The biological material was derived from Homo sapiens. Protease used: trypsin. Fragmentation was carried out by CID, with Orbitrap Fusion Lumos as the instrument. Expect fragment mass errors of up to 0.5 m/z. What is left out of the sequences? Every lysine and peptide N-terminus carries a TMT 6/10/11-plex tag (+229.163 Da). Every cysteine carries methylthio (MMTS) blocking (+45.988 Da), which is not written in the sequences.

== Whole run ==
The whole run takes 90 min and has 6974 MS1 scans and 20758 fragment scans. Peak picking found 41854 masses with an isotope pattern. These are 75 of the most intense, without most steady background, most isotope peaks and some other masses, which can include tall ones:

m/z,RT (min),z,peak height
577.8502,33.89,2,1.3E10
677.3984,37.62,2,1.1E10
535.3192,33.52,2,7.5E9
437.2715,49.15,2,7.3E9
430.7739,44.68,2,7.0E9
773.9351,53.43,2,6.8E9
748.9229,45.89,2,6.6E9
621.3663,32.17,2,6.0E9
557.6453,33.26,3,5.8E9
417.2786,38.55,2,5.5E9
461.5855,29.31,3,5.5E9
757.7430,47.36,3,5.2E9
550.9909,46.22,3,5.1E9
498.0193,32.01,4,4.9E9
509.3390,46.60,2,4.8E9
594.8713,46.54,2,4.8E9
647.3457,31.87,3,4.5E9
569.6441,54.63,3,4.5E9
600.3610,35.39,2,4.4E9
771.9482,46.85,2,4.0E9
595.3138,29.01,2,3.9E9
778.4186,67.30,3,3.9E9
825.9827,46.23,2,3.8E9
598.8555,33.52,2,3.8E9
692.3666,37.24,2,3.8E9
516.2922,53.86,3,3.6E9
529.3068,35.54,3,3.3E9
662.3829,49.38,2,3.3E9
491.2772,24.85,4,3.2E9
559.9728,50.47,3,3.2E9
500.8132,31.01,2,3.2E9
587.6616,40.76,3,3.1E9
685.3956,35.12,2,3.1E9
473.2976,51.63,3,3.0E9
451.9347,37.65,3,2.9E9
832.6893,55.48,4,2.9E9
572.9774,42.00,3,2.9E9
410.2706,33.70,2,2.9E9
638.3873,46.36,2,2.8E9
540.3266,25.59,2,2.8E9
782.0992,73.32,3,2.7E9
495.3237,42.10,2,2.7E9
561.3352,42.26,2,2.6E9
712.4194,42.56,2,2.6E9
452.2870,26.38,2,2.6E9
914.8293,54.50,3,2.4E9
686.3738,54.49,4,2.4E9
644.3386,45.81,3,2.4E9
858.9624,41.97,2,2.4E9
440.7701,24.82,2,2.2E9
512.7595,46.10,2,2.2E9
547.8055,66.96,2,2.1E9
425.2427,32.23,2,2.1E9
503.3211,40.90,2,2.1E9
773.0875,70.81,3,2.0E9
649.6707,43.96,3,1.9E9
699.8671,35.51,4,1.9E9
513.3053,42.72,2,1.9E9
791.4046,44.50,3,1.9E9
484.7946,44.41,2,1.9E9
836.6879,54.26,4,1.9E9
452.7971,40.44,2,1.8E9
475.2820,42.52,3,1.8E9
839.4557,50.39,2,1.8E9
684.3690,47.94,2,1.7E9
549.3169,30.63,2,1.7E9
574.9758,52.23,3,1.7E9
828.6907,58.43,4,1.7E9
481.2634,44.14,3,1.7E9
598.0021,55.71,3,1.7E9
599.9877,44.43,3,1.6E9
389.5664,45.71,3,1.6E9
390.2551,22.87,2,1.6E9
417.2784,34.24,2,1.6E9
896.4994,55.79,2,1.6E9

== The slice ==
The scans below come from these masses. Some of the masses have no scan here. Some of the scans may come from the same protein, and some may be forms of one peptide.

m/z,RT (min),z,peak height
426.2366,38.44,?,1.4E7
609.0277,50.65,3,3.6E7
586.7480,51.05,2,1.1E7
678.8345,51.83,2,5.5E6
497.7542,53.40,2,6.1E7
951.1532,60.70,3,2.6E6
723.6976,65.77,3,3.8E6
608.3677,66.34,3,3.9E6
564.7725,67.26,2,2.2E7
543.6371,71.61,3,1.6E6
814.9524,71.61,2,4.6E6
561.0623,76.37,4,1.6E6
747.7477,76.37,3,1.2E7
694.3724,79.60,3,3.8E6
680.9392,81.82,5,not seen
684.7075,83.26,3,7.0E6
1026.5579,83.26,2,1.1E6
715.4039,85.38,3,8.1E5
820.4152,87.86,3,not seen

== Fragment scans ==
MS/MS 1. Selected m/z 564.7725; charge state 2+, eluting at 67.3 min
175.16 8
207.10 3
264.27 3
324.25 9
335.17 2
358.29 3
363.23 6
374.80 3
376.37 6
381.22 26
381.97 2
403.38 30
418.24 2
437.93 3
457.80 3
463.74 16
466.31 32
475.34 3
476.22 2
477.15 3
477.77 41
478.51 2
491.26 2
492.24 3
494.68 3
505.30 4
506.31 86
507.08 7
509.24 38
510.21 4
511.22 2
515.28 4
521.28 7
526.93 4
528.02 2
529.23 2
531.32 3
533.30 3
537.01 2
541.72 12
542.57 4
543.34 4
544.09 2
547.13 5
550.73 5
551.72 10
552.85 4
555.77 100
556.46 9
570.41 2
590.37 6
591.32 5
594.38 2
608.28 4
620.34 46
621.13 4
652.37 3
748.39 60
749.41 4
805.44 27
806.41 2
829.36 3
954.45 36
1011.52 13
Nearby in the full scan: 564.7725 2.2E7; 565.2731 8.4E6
Candidate sequences:
- QYVQGCGV | 99%
Protein: Lysozyme C (LYZ, P61626)
Fragment assignments: 555.77 p-H2O++; 748.39 b4; 620.34 b3; 509.24 y5; 954.45 b6; 805.44 b5; 381.22 y4; 1011.52 b7; 324.25 y3; 175.16 y2; 521.28 b2; 510.21 y5 isotope; 608.28 y6; 749.41 b4 isotope; 492.24 y5-NH3; 358.29 b1; 806.41 b5 isotope

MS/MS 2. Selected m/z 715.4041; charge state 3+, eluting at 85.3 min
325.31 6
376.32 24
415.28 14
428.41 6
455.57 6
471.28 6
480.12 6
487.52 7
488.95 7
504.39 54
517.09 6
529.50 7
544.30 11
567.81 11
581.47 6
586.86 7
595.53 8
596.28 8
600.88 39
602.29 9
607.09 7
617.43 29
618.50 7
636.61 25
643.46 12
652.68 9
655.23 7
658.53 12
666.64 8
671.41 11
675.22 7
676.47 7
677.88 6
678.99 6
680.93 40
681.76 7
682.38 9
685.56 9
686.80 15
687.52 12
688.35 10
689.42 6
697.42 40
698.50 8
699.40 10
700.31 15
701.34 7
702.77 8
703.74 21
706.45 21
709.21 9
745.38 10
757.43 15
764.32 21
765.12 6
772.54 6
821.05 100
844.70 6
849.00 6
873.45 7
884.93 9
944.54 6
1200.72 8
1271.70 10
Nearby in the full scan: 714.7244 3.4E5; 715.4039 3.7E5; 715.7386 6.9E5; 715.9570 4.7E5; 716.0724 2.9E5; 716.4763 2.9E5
Candidate sequences:
- LAEDVSDQLAQQLQK | 99%
Protein: WD repeat- and FYVE domain-containing protein 4 (WDFY4, Q6ZS81)
Fragment assignments: 821.05 b13++; 504.39 y2; 600.88 b9++; 617.43 y3; 636.61 b10++; 376.32 y1; 764.32 b12++; 700.31 b11++; 757.43 b5; 658.53 b4; 544.30 b8++; 745.38 y4; 1271.70 b10; 884.93 b14++; 685.56 y10-H2O++; 1200.72 b9; 529.50 y7++; 618.50 y3 isotope; 873.45 y5; 471.28 b7-H2O++; 944.54 y6

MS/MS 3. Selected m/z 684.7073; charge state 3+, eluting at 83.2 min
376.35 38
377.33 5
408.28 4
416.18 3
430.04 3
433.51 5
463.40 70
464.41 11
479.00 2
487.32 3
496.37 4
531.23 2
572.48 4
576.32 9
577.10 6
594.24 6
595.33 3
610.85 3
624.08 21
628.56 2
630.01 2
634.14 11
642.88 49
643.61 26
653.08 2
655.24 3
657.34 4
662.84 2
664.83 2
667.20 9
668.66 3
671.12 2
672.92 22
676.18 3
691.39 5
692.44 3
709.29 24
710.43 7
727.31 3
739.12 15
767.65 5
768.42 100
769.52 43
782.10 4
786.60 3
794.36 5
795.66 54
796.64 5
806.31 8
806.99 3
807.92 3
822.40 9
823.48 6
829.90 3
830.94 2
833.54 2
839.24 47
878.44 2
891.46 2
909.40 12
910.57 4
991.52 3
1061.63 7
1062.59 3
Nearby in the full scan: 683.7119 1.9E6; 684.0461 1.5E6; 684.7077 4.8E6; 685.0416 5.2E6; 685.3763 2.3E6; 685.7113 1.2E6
Candidate sequences:
- FDYIPPVNADDLSK | 99%
Protein: Thrombospondin-2 (THBS2, P35442)
Fragment assignments: 768.42 b4; 463.40 y2; 795.66 b12++; 642.88 y10++; 839.24 b13++; 769.52 b4 isotope; 376.35 y1; 624.08 b9++; 739.12 b11++; 464.41 y2 isotope; 634.14 y10-H2O++; 576.32 y3; 1061.63 b7; 691.39 y4; 496.37 y7++; 991.52 y7; 655.24 b3; 1062.59 b7 isotope; 692.44 y4 isotope

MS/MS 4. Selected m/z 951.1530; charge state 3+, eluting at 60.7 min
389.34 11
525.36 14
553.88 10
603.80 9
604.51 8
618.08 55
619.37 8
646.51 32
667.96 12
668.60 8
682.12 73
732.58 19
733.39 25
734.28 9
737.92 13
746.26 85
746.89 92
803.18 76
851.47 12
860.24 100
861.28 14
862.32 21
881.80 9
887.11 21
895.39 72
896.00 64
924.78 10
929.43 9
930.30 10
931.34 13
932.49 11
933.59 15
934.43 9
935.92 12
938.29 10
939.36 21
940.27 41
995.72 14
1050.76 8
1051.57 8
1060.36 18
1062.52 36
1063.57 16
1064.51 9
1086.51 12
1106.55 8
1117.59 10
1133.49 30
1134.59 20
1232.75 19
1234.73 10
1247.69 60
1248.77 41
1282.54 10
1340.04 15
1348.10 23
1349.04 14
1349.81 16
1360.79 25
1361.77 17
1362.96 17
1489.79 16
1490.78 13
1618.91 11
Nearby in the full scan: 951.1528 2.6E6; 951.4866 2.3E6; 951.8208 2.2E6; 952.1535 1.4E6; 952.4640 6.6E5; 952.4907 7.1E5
Candidate sequences:
- KGCQQGQGAEINAISENTETLR | 99%
Protein: Thrombospondin-2 (THBS2, P35442)
Fragment assignments: 860.24 b12++; 746.26 b10++; 803.18 b11++; 682.12 b9++; 895.39 b13++; 1247.69 y11; 618.08 b7++; 1248.77 y11 isotope; 1062.52 y9; 646.51 b8++; 1133.49 y10; 1360.79 y12; 733.39 y6; 862.32 y7; 1134.59 y10 isotope; 1060.36 b16++; 1361.77 y12 isotope; 1063.57 y9 isotope; 1489.79 y13; 995.72 b15++; 525.36 b5++; 1490.78 y13 isotope; 389.34 y3; 553.88 b6++; 1234.73 b7; 1282.54 b20++; 734.28 y6 isotope; 619.37 y5; 1106.55 b6; 1050.76 b16-H2O++

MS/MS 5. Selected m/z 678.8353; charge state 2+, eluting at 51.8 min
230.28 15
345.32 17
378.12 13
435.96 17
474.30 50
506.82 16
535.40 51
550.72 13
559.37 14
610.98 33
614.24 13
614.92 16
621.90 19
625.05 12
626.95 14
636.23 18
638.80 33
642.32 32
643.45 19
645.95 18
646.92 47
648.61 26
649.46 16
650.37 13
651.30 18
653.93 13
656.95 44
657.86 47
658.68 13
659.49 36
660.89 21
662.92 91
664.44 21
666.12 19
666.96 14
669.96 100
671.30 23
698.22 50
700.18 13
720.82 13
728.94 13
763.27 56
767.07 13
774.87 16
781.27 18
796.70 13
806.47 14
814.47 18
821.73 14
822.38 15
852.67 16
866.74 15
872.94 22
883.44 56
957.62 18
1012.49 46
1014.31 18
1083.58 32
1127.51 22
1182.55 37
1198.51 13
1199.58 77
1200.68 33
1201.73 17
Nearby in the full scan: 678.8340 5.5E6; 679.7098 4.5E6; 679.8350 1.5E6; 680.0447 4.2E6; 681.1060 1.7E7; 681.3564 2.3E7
Candidate sequences:
- GCVYGQEAVR | 99%
Protein: Fatty-acid amide hydrolase 1 (FAAH, O00519)
Fragment assignments: 669.96 p-H2O++; 883.44 b6; 535.40 b3; 474.30 y4; 698.22 b4; 1012.49 b7; 1182.55 b9; 659.49 y6; 1083.58 b8; 345.32 y3; 822.38 y7

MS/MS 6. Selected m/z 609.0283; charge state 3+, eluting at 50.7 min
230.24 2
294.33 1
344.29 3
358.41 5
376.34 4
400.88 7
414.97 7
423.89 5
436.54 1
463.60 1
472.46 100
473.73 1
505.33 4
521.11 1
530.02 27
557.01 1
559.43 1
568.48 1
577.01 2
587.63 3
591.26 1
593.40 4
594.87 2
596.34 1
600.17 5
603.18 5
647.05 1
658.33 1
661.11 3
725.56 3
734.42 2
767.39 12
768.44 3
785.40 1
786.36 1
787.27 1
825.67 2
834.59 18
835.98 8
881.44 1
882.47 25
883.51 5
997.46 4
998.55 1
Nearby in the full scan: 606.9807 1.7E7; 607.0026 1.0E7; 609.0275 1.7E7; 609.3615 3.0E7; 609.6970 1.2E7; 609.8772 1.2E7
Candidate sequences:
- KQIN(deam)DYVEK | 99%
Protein: Alpha-1-antitrypsin (SERPINA1, P01009)
Fragment assignments: 472.46 b4++; 530.02 b5++; 882.47 y5; 767.39 y4; 414.97 b3++; 883.51 y5 isotope; 997.46 y6; 376.34 y1; 505.33 y2; 587.63 b1; 768.44 y4 isotope; 661.11 b7++; 725.56 b8++; 998.55 y6 isotope

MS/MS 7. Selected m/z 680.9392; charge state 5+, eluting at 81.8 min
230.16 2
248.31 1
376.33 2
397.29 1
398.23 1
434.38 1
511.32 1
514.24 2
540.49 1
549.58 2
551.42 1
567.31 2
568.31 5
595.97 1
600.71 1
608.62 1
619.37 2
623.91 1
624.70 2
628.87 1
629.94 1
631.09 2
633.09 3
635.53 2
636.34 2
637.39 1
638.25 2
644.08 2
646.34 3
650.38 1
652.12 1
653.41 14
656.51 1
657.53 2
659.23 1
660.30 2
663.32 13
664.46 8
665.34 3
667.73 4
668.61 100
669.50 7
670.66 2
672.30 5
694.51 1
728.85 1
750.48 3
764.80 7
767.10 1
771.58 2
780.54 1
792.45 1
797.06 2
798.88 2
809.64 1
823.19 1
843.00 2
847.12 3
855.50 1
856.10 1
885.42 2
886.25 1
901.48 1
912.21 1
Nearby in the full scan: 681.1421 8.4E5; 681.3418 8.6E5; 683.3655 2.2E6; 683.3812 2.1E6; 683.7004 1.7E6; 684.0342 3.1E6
Candidate sequences: unidentified

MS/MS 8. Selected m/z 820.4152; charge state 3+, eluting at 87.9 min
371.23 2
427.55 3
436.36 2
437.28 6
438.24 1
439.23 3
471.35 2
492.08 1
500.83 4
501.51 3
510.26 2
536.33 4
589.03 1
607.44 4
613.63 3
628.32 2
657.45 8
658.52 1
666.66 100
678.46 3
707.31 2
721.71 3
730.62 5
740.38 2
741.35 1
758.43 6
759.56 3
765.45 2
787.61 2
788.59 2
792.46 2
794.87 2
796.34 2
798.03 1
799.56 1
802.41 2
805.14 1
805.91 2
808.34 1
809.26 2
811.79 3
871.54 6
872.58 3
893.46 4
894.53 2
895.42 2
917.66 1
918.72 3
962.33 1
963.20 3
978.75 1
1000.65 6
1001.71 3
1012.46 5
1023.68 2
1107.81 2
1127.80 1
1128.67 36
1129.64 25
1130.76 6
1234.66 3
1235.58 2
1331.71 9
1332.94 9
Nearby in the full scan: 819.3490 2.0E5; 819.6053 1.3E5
Candidate sequences:
- QIWTLEQPPDEAGSAAVCLR | 99%
Protein: Fascin (FSCN1, Q16658)
Fragment assignments: 666.66 y13++; 1128.67 b7; 1129.64 b7 isotope; 1331.71 y13; 657.45 b3; 437.28 y3; 1000.65 b6; 758.43 b4; 871.54 b5; 536.33 y4; 607.44 y5; 893.46 y9; 678.46 y6; 759.56 b4 isotope; 872.58 b5 isotope; 1001.71 b6 isotope; 1234.66 y12; 894.53 y9 isotope; 471.35 b2; 1235.58 y12 isotope; 658.52 b3 isotope; 438.24 y3 isotope

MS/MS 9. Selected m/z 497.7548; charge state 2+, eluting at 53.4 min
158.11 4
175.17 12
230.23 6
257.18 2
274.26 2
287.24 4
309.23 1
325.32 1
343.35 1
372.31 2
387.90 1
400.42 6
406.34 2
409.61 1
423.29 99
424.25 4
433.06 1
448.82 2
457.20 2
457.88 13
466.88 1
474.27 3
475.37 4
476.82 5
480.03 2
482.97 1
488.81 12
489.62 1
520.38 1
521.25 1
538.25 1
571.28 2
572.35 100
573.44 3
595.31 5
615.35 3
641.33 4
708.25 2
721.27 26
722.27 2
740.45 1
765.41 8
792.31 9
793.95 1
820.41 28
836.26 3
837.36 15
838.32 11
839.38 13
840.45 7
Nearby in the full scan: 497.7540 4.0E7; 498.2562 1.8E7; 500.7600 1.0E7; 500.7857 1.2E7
Candidate sequences:
- GIGDCVR | 99%
Protein: Tricarboxylate transport protein, mitochondrial (SLC25A1, P53007)
Fragment assignments: 572.35 b4; 423.29 y3; 820.41 b6; 721.27 b5; 488.81 p-H2O++; 175.17 y1; 400.42 b2; 595.31 y5; 287.24 b1; 424.25 y3 isotope; 158.11 y1-NH3; 573.44 b4 isotope; 372.31 a2; 257.18 y2-NH3; 457.20 b3; 722.27 b5 isotope; 274.26 y2

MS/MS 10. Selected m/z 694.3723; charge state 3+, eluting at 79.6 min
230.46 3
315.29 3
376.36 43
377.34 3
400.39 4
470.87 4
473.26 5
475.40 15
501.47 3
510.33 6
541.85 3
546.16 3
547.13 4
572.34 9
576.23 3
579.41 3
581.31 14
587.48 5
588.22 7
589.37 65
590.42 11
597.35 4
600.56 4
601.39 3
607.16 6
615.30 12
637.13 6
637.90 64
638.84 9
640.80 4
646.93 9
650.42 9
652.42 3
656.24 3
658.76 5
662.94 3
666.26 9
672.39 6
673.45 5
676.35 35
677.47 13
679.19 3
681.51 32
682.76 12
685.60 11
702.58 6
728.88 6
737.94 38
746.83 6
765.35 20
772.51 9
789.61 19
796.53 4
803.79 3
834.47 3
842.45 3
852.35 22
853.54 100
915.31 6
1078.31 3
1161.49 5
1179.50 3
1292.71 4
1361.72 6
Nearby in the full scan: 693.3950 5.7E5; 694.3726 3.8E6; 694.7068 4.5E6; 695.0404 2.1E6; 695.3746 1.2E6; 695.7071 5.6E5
Candidate sequences:
- EGCTVSPETISLNVK | 99%
Protein: Dynamin-like GTPase OPA1, mitochondrial (OPA1, O60313)
Fragment assignments: 853.54 b14++; 589.37 y3; 637.90 b10-H2O++; 376.36 y1; 737.94 b12-H2O++; 681.51 b11-H2O++; 852.35 b6; 765.35 b5; 789.61 y5; 475.40 y2 or b7++; 581.31 b9-H2O++; 615.30 y9++; 772.51 y5-NH3; 572.34 y3-NH3; 666.26 b4; 646.93 b10++; 746.83 b12++; 702.58 y4; 1361.72 b11-H2O; 1161.49 b9-H2O; 1292.71 b10; 547.13 b3-H2O; 377.34 y1 isotope; 1179.50 b9; 834.47 b6-H2O; 803.79 b13++

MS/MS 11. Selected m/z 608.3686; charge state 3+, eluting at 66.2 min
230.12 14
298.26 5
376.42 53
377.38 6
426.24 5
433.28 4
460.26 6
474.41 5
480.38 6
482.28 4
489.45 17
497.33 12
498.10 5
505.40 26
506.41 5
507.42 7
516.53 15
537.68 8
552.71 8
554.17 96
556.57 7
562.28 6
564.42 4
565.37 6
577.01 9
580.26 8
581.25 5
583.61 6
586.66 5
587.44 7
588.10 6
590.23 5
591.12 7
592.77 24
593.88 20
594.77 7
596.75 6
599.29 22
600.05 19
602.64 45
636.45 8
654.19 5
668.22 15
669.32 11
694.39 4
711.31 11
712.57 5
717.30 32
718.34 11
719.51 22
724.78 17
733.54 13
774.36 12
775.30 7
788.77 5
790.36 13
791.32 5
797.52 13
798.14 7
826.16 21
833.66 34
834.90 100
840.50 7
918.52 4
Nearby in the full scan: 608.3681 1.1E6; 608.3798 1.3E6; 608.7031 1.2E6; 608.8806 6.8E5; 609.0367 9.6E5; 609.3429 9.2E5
Candidate sequences:
- QEDDKLFLK | 99%
Protein: Large neutral amino acids transporter small subunit 4 (SLC43A2, Q8N370)
Fragment assignments: 554.17 y5++; 376.42 y1; 717.30 b4; 489.45 y2; 724.78 b8++ or y8-H2O++; 668.22 b7++; 733.54 y8++; 718.34 b4 isotope; 636.45 y3; 377.38 y1 isotope

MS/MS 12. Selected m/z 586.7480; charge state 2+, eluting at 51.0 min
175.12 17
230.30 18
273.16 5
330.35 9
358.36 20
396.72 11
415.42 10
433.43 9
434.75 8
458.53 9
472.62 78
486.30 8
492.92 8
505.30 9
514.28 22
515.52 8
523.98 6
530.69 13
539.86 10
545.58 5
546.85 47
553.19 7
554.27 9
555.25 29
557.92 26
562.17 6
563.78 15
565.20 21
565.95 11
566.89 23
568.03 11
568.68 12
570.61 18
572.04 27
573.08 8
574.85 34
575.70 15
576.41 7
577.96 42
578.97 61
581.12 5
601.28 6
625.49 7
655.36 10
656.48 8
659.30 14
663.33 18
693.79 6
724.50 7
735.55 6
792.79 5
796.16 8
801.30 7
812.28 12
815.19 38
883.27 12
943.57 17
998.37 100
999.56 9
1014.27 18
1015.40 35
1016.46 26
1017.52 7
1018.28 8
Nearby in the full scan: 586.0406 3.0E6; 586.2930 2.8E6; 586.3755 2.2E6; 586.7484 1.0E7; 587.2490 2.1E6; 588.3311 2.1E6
Candidate sequences:
- QGVCCADR | 98%
Protein: Progranulin (GRN, P28799)
Fragment assignments: 998.37 b7; 577.96 p-H2O++; 815.19 y7; 514.28 b3; 358.36 b1; 663.33 b4; 175.12 y1; 659.30 y5; 812.28 b5; 883.27 b6; 999.56 b7 isotope; 330.35 y5++ or a1; 486.30 a3; 273.16 y2-NH3

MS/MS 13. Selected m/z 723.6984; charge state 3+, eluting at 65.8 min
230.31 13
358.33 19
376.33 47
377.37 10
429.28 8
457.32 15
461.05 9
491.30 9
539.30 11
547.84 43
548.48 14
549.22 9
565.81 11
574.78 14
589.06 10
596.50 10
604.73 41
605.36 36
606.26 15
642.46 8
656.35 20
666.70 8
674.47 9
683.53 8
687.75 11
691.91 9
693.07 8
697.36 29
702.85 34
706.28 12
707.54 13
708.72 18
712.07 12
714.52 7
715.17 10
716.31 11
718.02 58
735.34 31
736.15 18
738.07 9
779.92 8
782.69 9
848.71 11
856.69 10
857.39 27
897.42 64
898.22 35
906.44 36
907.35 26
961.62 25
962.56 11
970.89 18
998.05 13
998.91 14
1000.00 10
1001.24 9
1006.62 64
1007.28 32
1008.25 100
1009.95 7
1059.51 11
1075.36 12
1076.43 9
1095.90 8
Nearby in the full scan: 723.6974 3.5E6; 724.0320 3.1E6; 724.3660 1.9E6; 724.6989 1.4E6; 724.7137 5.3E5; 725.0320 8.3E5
Candidate sequences:
- QVCEPENPCKDK | 99%
Protein: Thrombospondin-2 (THBS2, P35442)
Fragment assignments: 897.42 b11++; 376.33 y1; 547.84 y5++; 604.73 y6++ or y11+++; 906.44 y11++; 735.34 b4; 857.39 y10++; 358.33 b1 or y1-H2O; 736.15 b4 isotope; 457.32 b2; 377.37 y1 isotope; 782.69 y9++; 491.30 y2; 429.28 a2

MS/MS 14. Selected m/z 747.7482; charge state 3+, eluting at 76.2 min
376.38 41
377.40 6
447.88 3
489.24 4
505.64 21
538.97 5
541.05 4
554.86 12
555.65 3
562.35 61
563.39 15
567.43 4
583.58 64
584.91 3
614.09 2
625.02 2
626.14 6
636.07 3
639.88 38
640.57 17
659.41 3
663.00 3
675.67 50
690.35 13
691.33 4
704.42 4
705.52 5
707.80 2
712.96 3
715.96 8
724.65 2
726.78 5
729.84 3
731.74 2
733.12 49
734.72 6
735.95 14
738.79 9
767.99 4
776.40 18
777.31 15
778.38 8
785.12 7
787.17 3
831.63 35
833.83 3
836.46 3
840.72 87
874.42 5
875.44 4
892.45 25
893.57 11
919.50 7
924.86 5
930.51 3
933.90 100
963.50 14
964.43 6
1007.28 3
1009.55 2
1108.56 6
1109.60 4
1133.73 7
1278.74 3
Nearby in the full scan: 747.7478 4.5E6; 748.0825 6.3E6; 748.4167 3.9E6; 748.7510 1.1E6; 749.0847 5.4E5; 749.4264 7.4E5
Candidate sequences:
- HVVSLEDVGLADSQWK | 99%
Protein: Thrombospondin-2 (THBS2, P35442)
Fragment assignments: 933.90 b15++; 840.72 b14++; 583.58 b9++; 562.35 y2; 675.67 b11++; 733.12 b12++; 376.38 y1; 639.88 b10++; 831.63 b14-H2O++; 892.45 y5; 505.64 b7++; 776.40 b13++; 563.39 y2 isotope; 963.50 y6; 690.35 y3; 554.86 b8++; 893.57 y5 isotope; 738.79 y11++; 1133.73 y8; 377.40 y1 isotope; 964.43 y6 isotope; 1108.56 b8; 874.42 y5-H2O; 567.43 y8++; 691.33 y3 isotope; 1109.60 b8 isotope; 1278.74 b10; 1009.55 b7

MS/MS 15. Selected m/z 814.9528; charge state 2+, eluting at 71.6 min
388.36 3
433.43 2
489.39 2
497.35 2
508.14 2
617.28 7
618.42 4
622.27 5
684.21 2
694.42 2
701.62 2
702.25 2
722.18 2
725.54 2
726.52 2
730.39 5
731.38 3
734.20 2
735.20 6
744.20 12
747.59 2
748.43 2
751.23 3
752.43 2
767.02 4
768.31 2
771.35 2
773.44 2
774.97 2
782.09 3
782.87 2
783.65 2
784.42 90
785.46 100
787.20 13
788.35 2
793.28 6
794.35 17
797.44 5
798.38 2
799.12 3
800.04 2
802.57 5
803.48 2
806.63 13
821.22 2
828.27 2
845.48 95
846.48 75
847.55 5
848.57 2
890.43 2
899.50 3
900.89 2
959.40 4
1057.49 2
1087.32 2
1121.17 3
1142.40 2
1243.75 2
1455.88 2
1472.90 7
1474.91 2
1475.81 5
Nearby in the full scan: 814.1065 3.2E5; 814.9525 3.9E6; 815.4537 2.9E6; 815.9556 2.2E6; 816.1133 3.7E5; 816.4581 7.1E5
Candidate sequences:
- GTTQIDPNWVIR | 90%
Protein: Thrombospondin-2 (THBS2, P35442)
Fragment assignments: 845.48 b6; 784.42 y6; 617.28 b4; 730.39 b5; 899.50 y7; 388.36 b2

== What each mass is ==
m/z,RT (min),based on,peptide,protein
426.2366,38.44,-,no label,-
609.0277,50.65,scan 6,KQIN(deam)DYVEK,SERPINA1
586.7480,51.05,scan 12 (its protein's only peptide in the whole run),QGVCCADR,GRN (rests on one peptide)
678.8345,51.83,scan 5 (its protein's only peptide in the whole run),GCVYGQEAVR,FAAH (rests on one peptide)
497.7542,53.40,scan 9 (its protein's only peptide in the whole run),GIGDCVR,SLC25A1 (rests on one peptide)
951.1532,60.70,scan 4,KGCQQGQGAEINAISENTETLR,THBS2
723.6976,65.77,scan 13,QVCEPENPCKDK,THBS2
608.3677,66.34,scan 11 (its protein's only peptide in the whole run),QEDDKLFLK,SLC43A2 (rests on one peptide)
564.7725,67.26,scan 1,QYVQGCGV,LYZ
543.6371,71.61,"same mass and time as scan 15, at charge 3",GTTQIDPNWVIR,THBS2
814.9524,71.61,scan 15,GTTQIDPNWVIR,THBS2
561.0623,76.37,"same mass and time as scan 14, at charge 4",HVVSLEDVGLADSQWK,THBS2
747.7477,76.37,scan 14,HVVSLEDVGLADSQWK,THBS2
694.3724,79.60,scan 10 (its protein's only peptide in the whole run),EGCTVSPETISLNVK,OPA1 (rests on one peptide)
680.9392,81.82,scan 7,no label,-
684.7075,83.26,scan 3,FDYIPPVNADDLSK,THBS2
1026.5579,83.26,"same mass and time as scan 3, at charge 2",FDYIPPVNADDLSK,THBS2
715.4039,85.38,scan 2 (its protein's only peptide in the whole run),LAEDVSDQLAQQLQK,WDFY4 (rests on one peptide)
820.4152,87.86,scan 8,QIWTLEQPPDEAGSAAVCLR,FSCN1

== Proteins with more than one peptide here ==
- Scans 3, 4, 13, 14 and 15: 5 peptides of Thrombospondin-2 (THBS2, P35442). These scans cover residues 60-73, 135-150, 224-245, 644-655 and 971-982 of its 1172 residues.